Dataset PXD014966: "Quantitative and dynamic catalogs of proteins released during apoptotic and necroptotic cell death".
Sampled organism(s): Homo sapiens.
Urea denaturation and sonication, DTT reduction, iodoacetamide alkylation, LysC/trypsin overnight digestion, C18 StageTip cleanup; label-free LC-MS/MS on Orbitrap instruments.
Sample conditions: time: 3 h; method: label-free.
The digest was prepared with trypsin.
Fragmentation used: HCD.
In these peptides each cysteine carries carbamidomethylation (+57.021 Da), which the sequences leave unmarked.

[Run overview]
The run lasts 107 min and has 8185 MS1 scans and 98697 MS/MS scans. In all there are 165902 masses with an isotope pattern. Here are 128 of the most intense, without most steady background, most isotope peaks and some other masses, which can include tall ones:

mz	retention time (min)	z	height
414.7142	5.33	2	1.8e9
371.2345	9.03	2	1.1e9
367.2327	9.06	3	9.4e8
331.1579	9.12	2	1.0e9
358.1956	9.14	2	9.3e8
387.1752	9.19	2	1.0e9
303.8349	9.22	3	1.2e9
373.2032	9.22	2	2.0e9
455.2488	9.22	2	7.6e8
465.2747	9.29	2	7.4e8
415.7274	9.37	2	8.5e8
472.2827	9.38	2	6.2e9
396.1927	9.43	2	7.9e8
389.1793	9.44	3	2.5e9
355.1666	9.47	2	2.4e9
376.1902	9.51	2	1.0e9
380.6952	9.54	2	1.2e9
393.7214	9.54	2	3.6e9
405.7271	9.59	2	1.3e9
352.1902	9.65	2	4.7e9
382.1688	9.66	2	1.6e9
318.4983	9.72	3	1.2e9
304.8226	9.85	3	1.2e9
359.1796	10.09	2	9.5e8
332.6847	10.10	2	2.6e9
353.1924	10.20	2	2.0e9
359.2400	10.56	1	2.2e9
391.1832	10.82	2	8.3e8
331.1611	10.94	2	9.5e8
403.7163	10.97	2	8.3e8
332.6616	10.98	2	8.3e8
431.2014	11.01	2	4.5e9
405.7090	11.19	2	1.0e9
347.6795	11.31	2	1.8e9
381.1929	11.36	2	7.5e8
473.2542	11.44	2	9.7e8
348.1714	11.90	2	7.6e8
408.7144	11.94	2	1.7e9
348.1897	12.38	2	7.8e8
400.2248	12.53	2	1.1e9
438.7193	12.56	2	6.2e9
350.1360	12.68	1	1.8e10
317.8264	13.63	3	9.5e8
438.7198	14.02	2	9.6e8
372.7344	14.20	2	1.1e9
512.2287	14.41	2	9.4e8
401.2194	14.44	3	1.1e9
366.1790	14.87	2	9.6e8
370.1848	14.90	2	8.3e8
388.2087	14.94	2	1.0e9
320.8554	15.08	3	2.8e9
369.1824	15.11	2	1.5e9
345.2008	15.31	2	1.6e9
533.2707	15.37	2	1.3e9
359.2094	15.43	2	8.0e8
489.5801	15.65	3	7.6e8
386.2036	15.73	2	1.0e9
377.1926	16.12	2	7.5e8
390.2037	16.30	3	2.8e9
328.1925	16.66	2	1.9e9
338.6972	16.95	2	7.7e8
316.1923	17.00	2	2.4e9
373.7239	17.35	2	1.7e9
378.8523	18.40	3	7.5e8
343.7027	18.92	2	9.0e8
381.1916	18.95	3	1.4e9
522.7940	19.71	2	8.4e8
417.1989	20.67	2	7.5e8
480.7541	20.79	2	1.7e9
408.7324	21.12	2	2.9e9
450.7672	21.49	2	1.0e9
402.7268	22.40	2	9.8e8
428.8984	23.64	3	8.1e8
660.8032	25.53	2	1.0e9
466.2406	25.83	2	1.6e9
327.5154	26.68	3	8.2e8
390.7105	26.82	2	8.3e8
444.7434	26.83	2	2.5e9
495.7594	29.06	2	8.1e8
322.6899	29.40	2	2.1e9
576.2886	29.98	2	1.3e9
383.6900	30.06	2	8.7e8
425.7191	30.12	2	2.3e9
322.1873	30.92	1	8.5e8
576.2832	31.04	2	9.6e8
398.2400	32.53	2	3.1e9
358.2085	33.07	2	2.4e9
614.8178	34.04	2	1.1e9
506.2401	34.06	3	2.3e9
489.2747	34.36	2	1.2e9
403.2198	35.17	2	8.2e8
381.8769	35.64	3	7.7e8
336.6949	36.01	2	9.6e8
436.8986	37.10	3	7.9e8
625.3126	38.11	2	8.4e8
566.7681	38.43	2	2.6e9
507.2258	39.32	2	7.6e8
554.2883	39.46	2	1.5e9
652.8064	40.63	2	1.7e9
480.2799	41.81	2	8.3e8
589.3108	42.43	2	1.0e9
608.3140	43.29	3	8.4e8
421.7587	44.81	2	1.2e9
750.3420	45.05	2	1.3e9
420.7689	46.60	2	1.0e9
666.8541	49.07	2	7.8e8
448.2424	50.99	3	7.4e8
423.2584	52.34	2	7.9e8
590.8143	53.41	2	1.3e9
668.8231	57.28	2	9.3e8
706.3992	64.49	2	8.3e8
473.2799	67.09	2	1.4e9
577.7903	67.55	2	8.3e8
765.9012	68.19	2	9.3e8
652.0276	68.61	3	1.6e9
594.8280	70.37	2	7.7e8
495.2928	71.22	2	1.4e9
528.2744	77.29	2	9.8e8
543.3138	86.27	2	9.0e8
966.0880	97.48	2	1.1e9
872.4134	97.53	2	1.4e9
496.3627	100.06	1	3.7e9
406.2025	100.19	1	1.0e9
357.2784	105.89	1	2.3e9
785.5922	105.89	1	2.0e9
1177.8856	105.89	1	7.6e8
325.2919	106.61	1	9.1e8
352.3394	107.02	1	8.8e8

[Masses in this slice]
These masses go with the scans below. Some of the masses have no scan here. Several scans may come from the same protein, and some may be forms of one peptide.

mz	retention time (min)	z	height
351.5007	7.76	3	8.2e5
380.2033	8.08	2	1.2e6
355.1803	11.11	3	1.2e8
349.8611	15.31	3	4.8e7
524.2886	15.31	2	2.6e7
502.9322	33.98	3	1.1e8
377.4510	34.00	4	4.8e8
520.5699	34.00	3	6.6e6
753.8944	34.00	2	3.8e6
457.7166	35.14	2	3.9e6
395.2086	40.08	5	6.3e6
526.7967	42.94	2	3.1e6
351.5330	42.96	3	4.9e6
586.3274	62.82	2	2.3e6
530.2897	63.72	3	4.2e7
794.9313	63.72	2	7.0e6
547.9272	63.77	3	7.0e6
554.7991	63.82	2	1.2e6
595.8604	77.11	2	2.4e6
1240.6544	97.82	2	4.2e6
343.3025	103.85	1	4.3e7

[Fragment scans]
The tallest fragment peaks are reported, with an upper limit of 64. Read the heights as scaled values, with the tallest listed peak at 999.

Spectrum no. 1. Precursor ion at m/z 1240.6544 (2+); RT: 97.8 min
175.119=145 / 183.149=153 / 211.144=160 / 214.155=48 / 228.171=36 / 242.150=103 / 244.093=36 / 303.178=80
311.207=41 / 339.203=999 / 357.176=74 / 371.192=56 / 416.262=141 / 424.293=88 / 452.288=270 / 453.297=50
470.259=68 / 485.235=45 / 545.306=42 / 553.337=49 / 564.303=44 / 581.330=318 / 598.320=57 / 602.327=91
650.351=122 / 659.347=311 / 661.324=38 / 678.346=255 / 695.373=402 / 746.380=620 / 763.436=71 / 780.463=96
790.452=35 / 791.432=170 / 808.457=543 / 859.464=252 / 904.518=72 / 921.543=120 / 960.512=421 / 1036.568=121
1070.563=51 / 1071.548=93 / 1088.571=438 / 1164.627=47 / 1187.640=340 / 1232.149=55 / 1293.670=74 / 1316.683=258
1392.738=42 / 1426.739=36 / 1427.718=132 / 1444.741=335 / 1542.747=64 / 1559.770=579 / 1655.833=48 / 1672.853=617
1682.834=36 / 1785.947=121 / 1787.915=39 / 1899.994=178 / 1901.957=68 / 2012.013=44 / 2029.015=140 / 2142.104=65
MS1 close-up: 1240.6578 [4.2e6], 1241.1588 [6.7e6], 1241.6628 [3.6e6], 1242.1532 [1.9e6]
Explained peaks: 339.20 b(3); 746.38 y(7); 1672.85 y(15); 1559.77 y(14); 808.46 b(7); 1088.57 y(10); 960.51 y(9); 695.37 b(6); 1187.64 y(11); 1444.74 y(13); 581.33 b(5); 659.35 y(6); 452.29 b(4); 1316.68 y(12); 678.35 b(6)-NH3; 859.46 y(8); 1899.99 y(17); 791.43 b(7)-NH3; 211.14 b(2); 183.15 a(2); 175.12 y(1); 416.26 y(3); 2029.02 y(18); 1427.72 y(13)-NH3; 1036.57 b(9); 1785.95 y(16); 921.54 b(8); 242.15 internal LQ; 780.46 a(7); 1071.55 y(19)++; 602.33 y(5); 424.29 a(4); 303.18 y(2); 1293.67 b(11); 357.18 internal IEN; 904.52 b(8)-NH3; 470.26 internal IENI; 2142.10 y(19); 1542.75 y(14)-NH3; 371.19 internal QIE; 1232.15 precursor-NH3++; 1070.56 y(10)-H2O; 553.34 a(5); 214.16 internal LQ-CO; 1655.83 y(15)-NH3; 1164.63 b(10); 485.24 internal QIEN; 564.30 b(5)-NH3; 545.31 y(4); 1392.74 b(12); 311.21 a(3); 1426.74 y(13)-H2O; 244.09 internal EN; 790.45 b(7)-H2O
Leading candidate: PLQIENIIDQEVQTLSGGELQR
Assignment confidence: secure

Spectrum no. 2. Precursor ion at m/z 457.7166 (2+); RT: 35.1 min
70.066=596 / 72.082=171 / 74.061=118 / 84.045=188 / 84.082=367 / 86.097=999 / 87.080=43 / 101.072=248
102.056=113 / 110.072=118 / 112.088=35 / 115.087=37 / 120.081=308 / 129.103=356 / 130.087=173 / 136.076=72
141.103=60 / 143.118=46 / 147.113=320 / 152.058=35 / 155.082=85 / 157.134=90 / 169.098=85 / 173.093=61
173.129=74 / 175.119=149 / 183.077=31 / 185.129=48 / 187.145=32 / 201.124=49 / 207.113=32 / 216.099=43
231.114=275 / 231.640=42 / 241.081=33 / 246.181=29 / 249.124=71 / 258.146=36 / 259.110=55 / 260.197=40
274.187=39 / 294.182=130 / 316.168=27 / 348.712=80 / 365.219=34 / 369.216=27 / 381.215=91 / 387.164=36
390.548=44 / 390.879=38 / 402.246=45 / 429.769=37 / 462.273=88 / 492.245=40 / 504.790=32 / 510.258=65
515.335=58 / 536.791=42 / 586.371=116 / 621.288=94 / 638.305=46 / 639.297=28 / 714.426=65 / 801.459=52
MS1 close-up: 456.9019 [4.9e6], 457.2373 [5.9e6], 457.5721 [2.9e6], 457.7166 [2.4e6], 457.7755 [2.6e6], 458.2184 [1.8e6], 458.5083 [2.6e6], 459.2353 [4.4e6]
Explained peaks: 84.08 Imm-K-NH3; 129.10 y(1)-H2O; 147.11 y(1); 120.08 Imm-F; 101.07 Imm-Q; 84.05 Imm-E-H2O; 130.09 y(1)-NH3; 294.18 y(2); 102.06 a(1); 621.29 y(5)-NH3; 381.22 y(3); 249.12 a(2); 510.26 y(4); 259.11 b(2)-H2O; 492.25 y(4)-H2O; 387.16 b(3)-H2O
Leading candidate: EFQESFK
Assignment confidence: probable

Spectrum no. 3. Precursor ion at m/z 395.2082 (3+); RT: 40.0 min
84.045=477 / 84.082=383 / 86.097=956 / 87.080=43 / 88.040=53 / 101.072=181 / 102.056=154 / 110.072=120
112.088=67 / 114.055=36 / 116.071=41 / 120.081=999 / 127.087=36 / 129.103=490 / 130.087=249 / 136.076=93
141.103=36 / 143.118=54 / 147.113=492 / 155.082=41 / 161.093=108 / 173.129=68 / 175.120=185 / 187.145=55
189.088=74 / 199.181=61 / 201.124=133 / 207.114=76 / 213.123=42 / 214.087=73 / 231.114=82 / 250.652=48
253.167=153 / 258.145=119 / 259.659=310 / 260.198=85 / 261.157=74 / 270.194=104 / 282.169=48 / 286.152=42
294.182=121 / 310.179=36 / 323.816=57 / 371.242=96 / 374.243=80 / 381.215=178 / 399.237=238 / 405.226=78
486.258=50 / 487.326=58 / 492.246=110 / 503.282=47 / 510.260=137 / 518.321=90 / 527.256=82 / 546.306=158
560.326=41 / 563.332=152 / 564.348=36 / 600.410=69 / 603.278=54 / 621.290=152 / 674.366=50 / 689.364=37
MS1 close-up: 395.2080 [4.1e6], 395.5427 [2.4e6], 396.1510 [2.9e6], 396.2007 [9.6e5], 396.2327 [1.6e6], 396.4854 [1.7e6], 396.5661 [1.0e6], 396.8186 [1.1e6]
Compared with scan 2, the neutral mass is about 269.18 Da heavier. Shared peaks include that scan's y(1), y(2), y(3) and y(4).
Explained peaks: 120.08 Imm-F; 86.10 Imm-L/I; 147.11 y(1); 129.10 y(1)-H2O; 84.05 Imm-E-H2O; 84.08 Imm-K-NH3; 130.09 y(1)-NH3; 399.24 b(3); 101.07 Imm-Q; 381.22 y(3); 546.31 b(4); 102.06 Imm-E; 253.17 b(2)-NH3; 621.29 y(5)-NH3; 510.26 y(4); 294.18 y(2); 492.25 y(4)-H2O; 270.19 b(2); 371.24 a(3); 527.26 y(8)-NH3++; 112.09 Imm-R-NH3; 674.37 b(5); 286.15 internal RE; 127.09 b(2)-NH3++
Leading candidate: LREFQESFK
Assignment confidence: secure

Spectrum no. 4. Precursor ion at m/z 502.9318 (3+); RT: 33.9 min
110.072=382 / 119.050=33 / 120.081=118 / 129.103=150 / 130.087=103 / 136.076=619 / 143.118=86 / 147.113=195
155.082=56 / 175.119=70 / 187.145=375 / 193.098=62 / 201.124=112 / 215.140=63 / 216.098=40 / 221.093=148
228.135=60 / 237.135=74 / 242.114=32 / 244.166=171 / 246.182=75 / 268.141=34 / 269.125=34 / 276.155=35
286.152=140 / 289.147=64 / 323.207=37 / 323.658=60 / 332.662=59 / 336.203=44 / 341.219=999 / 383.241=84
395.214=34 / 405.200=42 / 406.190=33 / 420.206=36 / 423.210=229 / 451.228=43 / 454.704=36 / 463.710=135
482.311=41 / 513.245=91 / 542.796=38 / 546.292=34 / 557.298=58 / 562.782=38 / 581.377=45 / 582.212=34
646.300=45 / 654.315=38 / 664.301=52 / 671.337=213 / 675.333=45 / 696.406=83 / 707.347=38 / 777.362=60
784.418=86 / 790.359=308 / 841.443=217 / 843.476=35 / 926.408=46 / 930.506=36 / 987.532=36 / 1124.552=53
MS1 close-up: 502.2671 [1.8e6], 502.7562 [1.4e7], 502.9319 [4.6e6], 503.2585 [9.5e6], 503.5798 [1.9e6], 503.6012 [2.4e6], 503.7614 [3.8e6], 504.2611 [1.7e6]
Explained peaks: 110.07 Imm-H; 423.21 b(3); 147.11 y(1); 129.10 y(1)-H2O; 286.15 b(2); 463.71 b(8)++; 120.08 Imm-F; 130.09 y(1)-NH3; 513.25 b(9)++; 383.24 y(3); 696.41 y(6); 246.18 y(2); 289.15 b(5)++; 323.66 b(6)-H2O++; 332.66 b(6)++; 1124.55 b(10); 926.41 b(8); 646.30 b(6)-H2O; 581.38 y(5); 336.20 internal VVH; 451.23 internal DVVH; 405.20 b(3)-H2O; 482.31 y(4); 562.78 b(10)++; 542.80 y(10)++; 930.51 y(8); 987.53 y(9); 454.70 b(8)-H2O++; 843.48 y(7); 268.14 b(2)-H2O; 269.13 b(2)-NH3; 395.21 a(3); 242.11 internal PGS
Leading candidate: ERHPGSFDVVHVK
Assignment confidence: secure

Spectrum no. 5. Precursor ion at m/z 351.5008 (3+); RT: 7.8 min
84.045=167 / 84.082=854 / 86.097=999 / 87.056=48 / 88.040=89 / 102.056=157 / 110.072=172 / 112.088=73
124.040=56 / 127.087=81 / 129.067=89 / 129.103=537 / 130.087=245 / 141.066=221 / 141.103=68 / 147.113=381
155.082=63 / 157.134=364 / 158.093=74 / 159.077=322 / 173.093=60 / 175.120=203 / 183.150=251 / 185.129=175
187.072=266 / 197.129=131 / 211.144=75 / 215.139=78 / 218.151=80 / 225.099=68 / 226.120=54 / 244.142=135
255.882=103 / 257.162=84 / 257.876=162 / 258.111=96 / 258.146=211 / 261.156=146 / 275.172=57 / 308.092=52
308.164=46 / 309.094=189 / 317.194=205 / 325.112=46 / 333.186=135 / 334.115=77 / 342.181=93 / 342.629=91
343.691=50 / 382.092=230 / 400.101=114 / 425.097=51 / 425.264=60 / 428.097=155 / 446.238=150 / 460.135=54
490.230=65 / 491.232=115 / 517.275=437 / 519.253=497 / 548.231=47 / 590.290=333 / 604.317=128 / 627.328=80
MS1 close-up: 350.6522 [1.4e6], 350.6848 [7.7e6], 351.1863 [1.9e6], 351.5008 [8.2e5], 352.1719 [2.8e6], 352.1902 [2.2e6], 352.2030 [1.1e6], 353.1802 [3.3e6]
Explained peaks: 86.10 Imm-L/I; 175.12 y(1); 110.07 Imm-H; 88.04 Imm-D; 627.33 y(5); 158.09 y(1)-NH3; 112.09 Imm-R-NH3; 425.26 y(3); 87.06 Imm-N
Leading candidate: SNSHSDHIR
Assignment confidence: uncertain
Competing matches: TAYGPNGMNK (outside chance)
Another sequence also explains some of the peaks.

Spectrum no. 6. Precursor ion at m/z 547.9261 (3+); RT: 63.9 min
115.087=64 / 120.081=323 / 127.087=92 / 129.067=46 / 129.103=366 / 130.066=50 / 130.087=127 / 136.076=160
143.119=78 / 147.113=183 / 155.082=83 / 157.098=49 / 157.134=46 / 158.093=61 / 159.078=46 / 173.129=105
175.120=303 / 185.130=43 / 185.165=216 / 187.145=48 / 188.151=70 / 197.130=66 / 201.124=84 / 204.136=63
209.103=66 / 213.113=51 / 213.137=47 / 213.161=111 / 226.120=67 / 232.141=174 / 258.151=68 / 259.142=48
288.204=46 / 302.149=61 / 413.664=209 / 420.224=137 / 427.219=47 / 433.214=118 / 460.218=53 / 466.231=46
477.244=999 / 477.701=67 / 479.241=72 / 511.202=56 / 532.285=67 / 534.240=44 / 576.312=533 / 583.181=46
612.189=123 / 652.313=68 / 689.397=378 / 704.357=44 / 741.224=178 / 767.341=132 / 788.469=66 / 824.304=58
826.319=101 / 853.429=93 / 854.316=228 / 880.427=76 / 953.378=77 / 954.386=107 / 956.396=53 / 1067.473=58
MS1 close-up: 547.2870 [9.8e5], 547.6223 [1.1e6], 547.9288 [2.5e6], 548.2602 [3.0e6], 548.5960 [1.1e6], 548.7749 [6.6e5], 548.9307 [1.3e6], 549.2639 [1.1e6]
Explained peaks: 477.24 y(5); 576.31 y(6); 689.40 y(7); 129.10 internal VG-CO; 175.12 y(1); 854.32 b(7); 185.17 internal IV-CO; 741.22 b(6); 420.22 y(4); 612.19 b(5); 213.16 internal IV; 826.32 a(7); 953.38 b(8); 788.47 y(8); 158.09 y(1)-NH3; 460.22 y(5)-NH3; 157.10 internal VG; 259.14 y(2)-NH3; 427.22 b(4)-NH3
Leading candidate: KSDIDEIVLVGGSTR, carrying an iron(III) ion in place of three protons (+52.911 Da) at an undetermined site
Assignment confidence: probable

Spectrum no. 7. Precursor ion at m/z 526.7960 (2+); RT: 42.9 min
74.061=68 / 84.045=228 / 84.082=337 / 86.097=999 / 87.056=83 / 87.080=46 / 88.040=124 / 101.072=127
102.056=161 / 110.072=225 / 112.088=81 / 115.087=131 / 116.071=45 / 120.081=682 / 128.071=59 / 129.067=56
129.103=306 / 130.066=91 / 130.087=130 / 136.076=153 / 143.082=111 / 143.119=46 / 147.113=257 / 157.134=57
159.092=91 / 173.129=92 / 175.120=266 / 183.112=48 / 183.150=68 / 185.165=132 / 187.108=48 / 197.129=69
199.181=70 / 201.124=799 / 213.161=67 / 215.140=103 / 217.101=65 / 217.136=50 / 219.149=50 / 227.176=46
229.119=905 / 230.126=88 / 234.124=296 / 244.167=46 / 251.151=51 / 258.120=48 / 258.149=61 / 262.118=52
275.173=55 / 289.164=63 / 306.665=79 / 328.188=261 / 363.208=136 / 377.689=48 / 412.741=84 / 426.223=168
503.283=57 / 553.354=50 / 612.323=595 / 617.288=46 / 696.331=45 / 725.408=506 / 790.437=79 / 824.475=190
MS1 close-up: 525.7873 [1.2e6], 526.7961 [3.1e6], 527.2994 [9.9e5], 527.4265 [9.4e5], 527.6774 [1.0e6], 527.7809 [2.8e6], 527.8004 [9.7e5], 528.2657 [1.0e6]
Explained peaks: 86.10 Imm-L/I; 229.12 b(2); 201.12 a(2); 612.32 y(5); 725.41 y(6); 175.12 y(1); 328.19 b(3); 110.07 Imm-H; 824.48 y(7); 426.22 y(3); 363.21 y(6)++; 185.17 internal LV-CO; 88.04 a(1); 412.74 y(7)++; 87.06 Imm-N; 112.09 Imm-R-NH3; 306.67 y(5)++; 213.16 internal LV; 289.16 y(2); 187.11 internal SV
Leading candidate: DLVLSVHNR
Assignment confidence: secure

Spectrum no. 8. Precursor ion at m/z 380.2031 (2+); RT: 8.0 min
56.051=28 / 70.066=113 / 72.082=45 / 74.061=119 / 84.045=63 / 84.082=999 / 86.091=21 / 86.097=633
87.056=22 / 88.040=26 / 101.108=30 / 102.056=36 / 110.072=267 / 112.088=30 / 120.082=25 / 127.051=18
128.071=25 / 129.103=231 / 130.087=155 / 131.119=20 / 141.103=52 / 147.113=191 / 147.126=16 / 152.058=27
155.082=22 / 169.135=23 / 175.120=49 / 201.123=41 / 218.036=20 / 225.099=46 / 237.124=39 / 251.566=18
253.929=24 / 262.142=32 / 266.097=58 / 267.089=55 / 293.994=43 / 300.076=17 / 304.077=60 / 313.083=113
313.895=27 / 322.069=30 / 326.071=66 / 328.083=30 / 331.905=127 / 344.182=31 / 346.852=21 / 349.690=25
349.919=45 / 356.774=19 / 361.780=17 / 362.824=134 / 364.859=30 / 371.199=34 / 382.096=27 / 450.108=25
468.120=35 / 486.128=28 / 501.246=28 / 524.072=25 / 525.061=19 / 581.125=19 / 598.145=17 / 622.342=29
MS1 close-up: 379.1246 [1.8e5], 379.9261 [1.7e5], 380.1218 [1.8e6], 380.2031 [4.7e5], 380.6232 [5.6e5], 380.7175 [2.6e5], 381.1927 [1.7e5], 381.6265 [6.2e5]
Explained peaks: 84.08 Imm-K-NH3; 86.10 Imm-L/I; 110.07 Imm-H; 129.10 y(1)-H2O; 147.11 y(1); 130.09 y(1)-NH3; 74.06 Imm-T; 225.10 b(2); 371.20 precursor-H2O++; 101.11 Imm-K; 622.34 y(6)
Leading candidate: HSLSSTK
Assignment confidence: probable

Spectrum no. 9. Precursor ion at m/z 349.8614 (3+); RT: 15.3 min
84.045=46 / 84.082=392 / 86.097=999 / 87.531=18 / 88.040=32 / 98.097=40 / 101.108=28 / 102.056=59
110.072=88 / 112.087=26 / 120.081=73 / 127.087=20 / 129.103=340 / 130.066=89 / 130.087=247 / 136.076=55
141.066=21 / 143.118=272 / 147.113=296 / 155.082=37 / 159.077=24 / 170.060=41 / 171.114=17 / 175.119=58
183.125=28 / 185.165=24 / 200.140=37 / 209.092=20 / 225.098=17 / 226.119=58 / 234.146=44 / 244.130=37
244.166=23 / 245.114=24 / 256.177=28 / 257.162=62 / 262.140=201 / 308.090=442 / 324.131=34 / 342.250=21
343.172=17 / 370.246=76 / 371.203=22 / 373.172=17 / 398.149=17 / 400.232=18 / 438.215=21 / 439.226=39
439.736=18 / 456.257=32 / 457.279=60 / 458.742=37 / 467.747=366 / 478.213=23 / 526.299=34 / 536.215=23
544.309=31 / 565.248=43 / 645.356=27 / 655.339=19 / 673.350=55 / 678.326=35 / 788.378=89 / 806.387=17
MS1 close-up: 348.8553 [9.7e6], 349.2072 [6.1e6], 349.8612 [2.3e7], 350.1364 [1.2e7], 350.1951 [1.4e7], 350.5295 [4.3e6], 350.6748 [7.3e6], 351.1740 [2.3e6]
Explained peaks: 86.10 Imm-L/I; 84.08 Imm-K-NH3; 467.75 y(9)++; 129.10 y(1)-H2O; 147.11 y(1); 143.12 a(2); 130.09 y(1)-NH3; 262.14 y(2); 370.25 b(4); 257.16 internal GGK[Methyl]; 102.06 Imm-E; 84.05 Imm-E-H2O; 565.25 y(5); 200.14 a(3); 244.13 y(2)-H2O; 458.74 y(9)-H2O++; 678.33 y(6); 88.04 Imm-D; 101.11 Imm-K; 245.11 y(2)-NH3; 478.21 y(4); 342.25 a(4); 171.11 b(2); 373.17 y(3)-H2O
Leading candidate: LGGK[Methyl]LSSEDK
Assignment confidence: probable

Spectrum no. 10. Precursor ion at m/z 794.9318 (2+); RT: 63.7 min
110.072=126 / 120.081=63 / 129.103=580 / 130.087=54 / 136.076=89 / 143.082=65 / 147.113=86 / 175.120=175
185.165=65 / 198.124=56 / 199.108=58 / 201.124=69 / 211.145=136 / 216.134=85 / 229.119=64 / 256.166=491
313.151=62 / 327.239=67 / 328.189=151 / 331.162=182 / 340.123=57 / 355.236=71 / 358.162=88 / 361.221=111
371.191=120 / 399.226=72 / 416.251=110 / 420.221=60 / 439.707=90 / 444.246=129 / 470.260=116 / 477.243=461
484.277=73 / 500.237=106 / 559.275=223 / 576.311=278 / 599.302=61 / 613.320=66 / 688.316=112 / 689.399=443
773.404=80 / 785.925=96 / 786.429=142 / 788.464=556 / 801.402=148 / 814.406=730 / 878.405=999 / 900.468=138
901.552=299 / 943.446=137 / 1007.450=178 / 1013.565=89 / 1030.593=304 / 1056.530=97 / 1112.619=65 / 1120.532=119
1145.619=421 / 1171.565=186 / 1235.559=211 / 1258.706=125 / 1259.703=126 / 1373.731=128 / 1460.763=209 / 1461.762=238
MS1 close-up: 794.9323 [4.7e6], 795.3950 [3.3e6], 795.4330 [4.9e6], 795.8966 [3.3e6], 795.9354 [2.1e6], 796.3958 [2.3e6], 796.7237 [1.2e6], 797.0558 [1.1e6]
Against scan 6, the neutral mass is about 52.91 Da lighter. The peaks in common include scan 6's y(1), y(4), y(5), y(6), y(7) and y(8). Moved by the same mass: scan 6's b(5) to 559.28, b(6) to 688.32, b(7) to 801.40, b(8) to 900.47.
Explained peaks: 788.46 y(8); 477.24 y(5); 689.40 y(7); 1145.62 y(11); 1030.59 y(10); 901.55 y(9); 576.31 y(6); 1461.76 y(14) iso1; 559.28 b(5); 1460.76 y(14); 331.16 b(3); 175.12 y(1); 801.40 b(7); 786.43 precursor-H2O++ iso1; 900.47 b(8); 444.25 b(4); 1373.73 y(13); 1259.70 y(12) iso1; 1258.71 y(12); 688.32 b(6); 416.25 a(4); 785.93 precursor-H2O++; 358.16 internal IDE; 216.13 b(2); 773.40 a(7); 201.12 internal DI-CO; 1112.62 b(10); 229.12 internal DI; 313.15 b(3)-H2O; 420.22 y(4); 199.11 b(2)-NH3; 198.12 b(2)-H2O
Leading candidate: KSDIDEIVLVGGSTR
Assignment confidence: secure
Probably mixed in: AALVDLEPGTM[Oxidation]DSVR (2+), giving 143.08 b(2); 256.17 b(3); 355.24 b(4); 361.22 y(3); 470.26 b(5); 878.41 y(8); 1007.45 y(9); 1120.53 y(10); 1235.56 y(11)

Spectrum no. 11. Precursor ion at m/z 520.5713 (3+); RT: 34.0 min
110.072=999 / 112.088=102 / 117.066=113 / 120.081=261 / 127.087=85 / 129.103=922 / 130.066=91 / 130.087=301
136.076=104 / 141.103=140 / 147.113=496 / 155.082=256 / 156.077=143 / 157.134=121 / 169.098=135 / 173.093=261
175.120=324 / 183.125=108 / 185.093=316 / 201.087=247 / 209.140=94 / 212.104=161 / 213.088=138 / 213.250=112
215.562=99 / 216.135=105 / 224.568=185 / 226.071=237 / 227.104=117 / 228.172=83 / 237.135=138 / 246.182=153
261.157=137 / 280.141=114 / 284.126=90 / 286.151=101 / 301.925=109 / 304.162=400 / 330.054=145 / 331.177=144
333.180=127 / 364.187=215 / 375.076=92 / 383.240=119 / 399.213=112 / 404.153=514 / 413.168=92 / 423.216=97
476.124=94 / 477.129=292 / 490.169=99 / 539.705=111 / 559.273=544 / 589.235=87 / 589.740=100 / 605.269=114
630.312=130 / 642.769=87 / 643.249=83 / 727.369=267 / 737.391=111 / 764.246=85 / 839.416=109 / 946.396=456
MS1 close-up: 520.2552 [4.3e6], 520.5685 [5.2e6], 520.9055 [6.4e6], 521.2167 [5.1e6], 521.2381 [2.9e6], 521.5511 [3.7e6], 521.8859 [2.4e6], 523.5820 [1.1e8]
Against scan 4, the neutral mass is about 52.92 Da heavier. Shared peaks include scan 4's y(1), y(2) and y(3). Moved by the same mass, divided by the ion's charge: scan 4's b(3) to 476.12, b(8)++ to 490.17, b(9)++ to 539.71, b(10)++ to 589.24.
Explained peaks: 110.07 Imm-H; 129.10 y(1)-H2O; 147.11 y(1); 130.09 y(1)-NH3; 120.08 Imm-F; 246.18 y(2); 383.24 y(3); 539.71 b(9)++; 112.09 Imm-R-NH3; 589.74 b(10)++ iso1; 490.17 b(8)++; 476.12 b(3); 589.24 b(10)++; 228.17 y(2)-H2O
Leading candidate: ERHPGSFDVVHVK with an iron(III) ion in place of three protons (+52.911 Da) (unlocalised)
Assignment confidence: uncertain

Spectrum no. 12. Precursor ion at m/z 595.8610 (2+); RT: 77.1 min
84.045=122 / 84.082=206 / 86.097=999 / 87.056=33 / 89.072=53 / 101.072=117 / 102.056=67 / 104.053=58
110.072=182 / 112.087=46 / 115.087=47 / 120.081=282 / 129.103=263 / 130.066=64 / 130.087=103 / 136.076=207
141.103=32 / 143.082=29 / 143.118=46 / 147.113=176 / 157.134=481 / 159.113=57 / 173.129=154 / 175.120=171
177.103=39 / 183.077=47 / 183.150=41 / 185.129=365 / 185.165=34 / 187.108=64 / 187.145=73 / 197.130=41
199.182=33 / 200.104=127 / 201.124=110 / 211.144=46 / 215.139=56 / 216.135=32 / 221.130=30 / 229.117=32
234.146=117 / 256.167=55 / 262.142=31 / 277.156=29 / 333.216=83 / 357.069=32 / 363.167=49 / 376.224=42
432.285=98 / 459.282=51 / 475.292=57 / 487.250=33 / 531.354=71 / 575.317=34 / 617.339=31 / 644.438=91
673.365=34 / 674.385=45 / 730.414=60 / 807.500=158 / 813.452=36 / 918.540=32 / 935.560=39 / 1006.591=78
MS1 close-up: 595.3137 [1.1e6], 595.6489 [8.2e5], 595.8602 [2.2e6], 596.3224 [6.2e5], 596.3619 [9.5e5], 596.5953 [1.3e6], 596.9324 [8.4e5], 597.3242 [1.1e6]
Explained peaks: 86.10 Imm-L/I; 157.13 a(2); 185.13 b(2); 129.10 y(1)-H2O; 136.08 Imm-Y; 84.08 Imm-K-NH3; 147.11 y(1); 807.50 y(7); 200.10 internal AQ; 84.05 Imm-Q-NH3; 234.15 y(2); 101.07 Imm-Q; 130.09 y(1)-NH3; 432.29 y(4); 644.44 y(6); 333.22 y(3); 1006.59 y(9); 531.35 y(5); 187.11 internal VS; 475.29 internal YLVV; 159.11 internal VS-CO; 256.17 b(3); 459.28 y(8)-H2O++; 363.17 internal AQY; 376.22 internal YLV; 935.56 y(8); 918.54 y(8)-NH3; 216.14 y(2)-H2O; 277.16 internal YL
Leading candidate: ALAQYLVVVSK
Assignment confidence: secure

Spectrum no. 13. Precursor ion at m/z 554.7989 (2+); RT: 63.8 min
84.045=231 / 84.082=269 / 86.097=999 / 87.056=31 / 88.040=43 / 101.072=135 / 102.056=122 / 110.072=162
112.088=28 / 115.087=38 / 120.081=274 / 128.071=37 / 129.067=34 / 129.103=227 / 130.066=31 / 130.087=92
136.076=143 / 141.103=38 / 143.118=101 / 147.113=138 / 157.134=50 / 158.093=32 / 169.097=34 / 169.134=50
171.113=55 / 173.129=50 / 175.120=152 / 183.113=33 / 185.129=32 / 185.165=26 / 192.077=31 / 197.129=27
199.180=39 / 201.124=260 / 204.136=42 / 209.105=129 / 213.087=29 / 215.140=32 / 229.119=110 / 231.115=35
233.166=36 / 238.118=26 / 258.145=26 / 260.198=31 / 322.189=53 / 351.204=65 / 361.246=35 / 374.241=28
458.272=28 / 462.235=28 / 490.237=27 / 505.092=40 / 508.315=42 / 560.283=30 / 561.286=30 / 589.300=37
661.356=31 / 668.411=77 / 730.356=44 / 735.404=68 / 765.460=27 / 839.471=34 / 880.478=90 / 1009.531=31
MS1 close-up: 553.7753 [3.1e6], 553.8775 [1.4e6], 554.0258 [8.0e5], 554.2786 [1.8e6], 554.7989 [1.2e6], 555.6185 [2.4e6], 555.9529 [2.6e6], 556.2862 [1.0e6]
Explained peaks: 86.10 Imm-L/I; 120.08 Imm-F; 84.08 Imm-K-NH3; 201.12 a(2); 84.05 Imm-E-H2O; 129.10 y(1)-H2O; 147.11 y(1); 102.06 Imm-E; 229.12 b(2); 130.09 y(1)-NH3; 880.48 y(8); 88.04 Imm-D; 508.32 y(4); 361.25 y(3); 260.20 y(2); 1009.53 y(9); 765.46 y(7); 258.15 internal SGI
Leading candidate: VEDSGIFTIK
Assignment confidence: secure

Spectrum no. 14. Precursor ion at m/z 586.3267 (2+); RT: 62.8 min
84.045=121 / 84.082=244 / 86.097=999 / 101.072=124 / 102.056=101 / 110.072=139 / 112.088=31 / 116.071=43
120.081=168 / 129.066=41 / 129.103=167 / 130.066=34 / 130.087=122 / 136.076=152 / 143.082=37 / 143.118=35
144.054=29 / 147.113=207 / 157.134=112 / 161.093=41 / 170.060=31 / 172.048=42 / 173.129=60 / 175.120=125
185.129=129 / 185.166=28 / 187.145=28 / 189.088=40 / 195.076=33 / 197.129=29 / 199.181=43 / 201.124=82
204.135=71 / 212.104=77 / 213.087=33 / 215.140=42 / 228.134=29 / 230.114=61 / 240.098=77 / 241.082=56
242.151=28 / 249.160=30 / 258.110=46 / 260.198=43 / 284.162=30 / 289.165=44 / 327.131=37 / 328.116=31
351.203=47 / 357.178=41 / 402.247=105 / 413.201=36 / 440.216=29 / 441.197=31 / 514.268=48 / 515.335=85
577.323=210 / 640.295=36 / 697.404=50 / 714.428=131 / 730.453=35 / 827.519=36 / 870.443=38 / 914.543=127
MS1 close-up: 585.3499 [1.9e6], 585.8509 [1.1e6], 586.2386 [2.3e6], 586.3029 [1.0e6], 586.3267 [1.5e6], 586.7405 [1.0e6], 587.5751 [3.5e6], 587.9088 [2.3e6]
Explained peaks: 86.10 Imm-L/I; 577.32 precursor-H2O++; 714.43 y(6); 185.13 internal AI; 914.54 y(8); 175.12 y(1); 101.07 a(1); 84.05 Imm-E-H2O; 157.13 internal AI-CO; 402.25 y(3); 102.06 Imm-E; 515.34 y(4); 201.12 internal SL; 240.10 b(2)-H2O; 230.11 a(2); 173.13 internal SL-CO; 241.08 b(2)-NH3; 697.40 y(6)-NH3; 258.11 b(2); 289.17 y(2); 327.13 b(3)-H2O; 640.30 b(6)-NH3; 827.52 y(7); 328.12 b(3)-NH3; 441.20 b(4)-NH3; 112.09 Imm-R-NH3; 228.13 internal LN; 440.22 b(4)-H2O; 242.15 internal LQ
Leading candidate: QESLQAILNR
Assignment confidence: secure

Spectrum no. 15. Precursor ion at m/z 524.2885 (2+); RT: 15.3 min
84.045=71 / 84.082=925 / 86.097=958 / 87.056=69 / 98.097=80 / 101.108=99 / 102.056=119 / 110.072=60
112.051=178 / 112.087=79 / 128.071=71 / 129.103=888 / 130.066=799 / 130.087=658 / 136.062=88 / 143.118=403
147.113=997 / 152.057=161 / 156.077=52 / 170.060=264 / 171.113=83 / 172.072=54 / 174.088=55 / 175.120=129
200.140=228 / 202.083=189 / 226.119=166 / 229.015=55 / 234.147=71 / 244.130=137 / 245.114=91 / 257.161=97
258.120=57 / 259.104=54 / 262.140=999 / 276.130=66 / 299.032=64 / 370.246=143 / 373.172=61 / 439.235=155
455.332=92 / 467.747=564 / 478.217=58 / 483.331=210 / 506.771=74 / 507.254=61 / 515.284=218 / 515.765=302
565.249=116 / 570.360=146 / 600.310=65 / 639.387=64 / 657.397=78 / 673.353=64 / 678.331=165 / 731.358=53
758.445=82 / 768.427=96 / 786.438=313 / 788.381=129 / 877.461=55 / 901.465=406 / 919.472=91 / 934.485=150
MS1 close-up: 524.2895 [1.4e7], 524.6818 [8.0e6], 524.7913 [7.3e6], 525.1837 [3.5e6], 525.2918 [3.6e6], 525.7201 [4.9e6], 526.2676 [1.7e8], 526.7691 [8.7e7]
The same neutral mass as scan 9, at another charge and at about the same time. Recurring here: that scan's b(2), b(4), y(1), y(2), y(4), y(5), y(6) and y(9)++.
Explained peaks: 262.14 y(2); 147.11 y(1); 86.10 Imm-L/I; 84.08 Imm-K-NH3; 129.10 y(1)-H2O; 130.09 y(1)-NH3; 467.75 y(9)++; 901.47 b(9); 143.12 a(2); 786.44 b(8); 200.14 a(3); 515.28 precursor-H2O++; 483.33 b(5); 678.33 y(6); 439.24 y(8)++; 934.49 y(9); 570.36 b(6); 370.25 b(4); 244.13 y(2)-H2O; 102.06 Imm-E; 565.25 y(5); 101.11 Imm-K; 257.16 internal GGK[Methyl]; 768.43 b(8)-H2O; 455.33 a(5); 245.11 y(2)-NH3; 171.11 b(2); 758.45 a(8); 657.40 b(7); 84.05 Imm-E-H2O; 639.39 b(7)-H2O; 373.17 y(3)-H2O; 478.22 y(4); 877.46 y(8)
Leading candidate: LGGK[Methyl]LSSEDK
Assignment confidence: probable

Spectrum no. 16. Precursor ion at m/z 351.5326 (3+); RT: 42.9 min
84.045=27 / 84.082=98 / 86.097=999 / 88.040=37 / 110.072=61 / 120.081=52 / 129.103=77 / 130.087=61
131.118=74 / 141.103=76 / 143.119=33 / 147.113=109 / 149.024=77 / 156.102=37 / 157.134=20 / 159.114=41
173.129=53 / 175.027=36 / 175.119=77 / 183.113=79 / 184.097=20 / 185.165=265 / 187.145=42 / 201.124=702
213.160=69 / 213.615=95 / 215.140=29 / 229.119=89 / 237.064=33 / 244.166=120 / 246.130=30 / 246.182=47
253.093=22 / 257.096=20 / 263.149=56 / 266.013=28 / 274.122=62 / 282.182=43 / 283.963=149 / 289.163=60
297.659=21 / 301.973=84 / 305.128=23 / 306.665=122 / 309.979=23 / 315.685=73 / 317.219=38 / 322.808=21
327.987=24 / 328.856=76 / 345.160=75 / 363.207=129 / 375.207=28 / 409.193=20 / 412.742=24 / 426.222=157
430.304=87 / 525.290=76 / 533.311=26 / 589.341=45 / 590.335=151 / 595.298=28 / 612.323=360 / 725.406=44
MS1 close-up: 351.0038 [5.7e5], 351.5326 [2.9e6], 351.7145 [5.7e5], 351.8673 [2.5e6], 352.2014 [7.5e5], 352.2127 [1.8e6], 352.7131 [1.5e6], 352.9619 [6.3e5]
The same neutral mass as scan 7, at another charge and at about the same time. Shared peaks include scan 7's y(1), y(2), y(3), y(5), y(5)++, y(6), y(6)++ and y(7)++.
Explained peaks: 86.10 Imm-L/I; 201.12 a(2); 612.32 y(5); 185.17 internal LV-CO; 426.22 y(3); 363.21 y(6)++; 306.67 y(5)++; 213.62 y(3)++; 229.12 b(2); 175.12 y(1); 525.29 y(4); 213.16 internal LV; 110.07 Imm-H; 289.16 y(2); 263.15 y(4)++; 725.41 y(6); 88.04 a(1); 595.30 y(5)-NH3; 412.74 y(7)++; 297.66 y(5)-H2O++; 409.19 y(3)-NH3
Leading candidate: DLVLSVHNR
Assignment confidence: secure

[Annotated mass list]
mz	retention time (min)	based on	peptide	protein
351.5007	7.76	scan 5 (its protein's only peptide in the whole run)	SNSHSDHIR (uncertain)	C16orf87, if the peptide is right (rests on one peptide)
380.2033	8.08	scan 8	HSLSSTK	HTT
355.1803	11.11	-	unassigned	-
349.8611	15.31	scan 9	LGGK[Methyl]LSSEDK	HSPA5
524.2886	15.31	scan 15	LGGK[Methyl]LSSEDK	HSPA5
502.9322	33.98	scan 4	ERHPGSFDVVHVK	RPS4X (or a close relative)
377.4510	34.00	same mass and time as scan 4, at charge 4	ERHPGSFDVVHVK	RPS4X (or a close relative)
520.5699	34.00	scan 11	ERHPGSFDVVHVK, carrying an iron(III) ion in place of three protons (+52.911 Da) at an undetermined site (uncertain)	RPS4X (or a close relative), if the peptide is right
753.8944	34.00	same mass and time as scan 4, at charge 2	ERHPGSFDVVHVK	RPS4X (or a close relative)
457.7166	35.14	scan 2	EFQESFK	MACF1 (or a close relative)
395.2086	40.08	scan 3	LREFQESFK	MACF1
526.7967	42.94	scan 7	DLVLSVHNR	SART3
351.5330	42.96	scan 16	DLVLSVHNR	SART3
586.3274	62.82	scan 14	QESLQAILNR	MACF1
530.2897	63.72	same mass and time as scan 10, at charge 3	KSDIDEIVLVGGSTR	HSPA5
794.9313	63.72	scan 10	KSDIDEIVLVGGSTR	HSPA5
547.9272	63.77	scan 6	KSDIDEIVLVGGSTR with an iron(III) ion in place of three protons (+52.911 Da) (unlocalised)	HSPA5
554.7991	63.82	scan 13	VEDSGIFTIK	MAN2A1
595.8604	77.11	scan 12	ALAQYLVVVSK	HTT
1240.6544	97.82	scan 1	PLQIENIIDQEVQTLSGGELQR	ABCE1
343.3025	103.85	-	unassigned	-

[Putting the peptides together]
- Scans 2, 3 and 14: 3 peptides of Microtubule-actin cross-linking factor 1, isoforms 1/2/3/4/5 (MACF1, Q9UPN3). These scans cover residues 4457-4466 and 5017-5025 of its 7388 residues. 1 of the peptides could also come from a close relative.
- Scans 6, 9, 10 and 15: 2 peptides of Endoplasmic reticulum chaperone BiP (HSPA5, P11021). These scans cover residues 353-367 and 582-591 of its 654 residues.
- Scans 8 and 12: 2 peptides of Huntingtin (HTT, P42858). These scans cover residues 1861-1867 and 2224-2234 of its 3142 residues.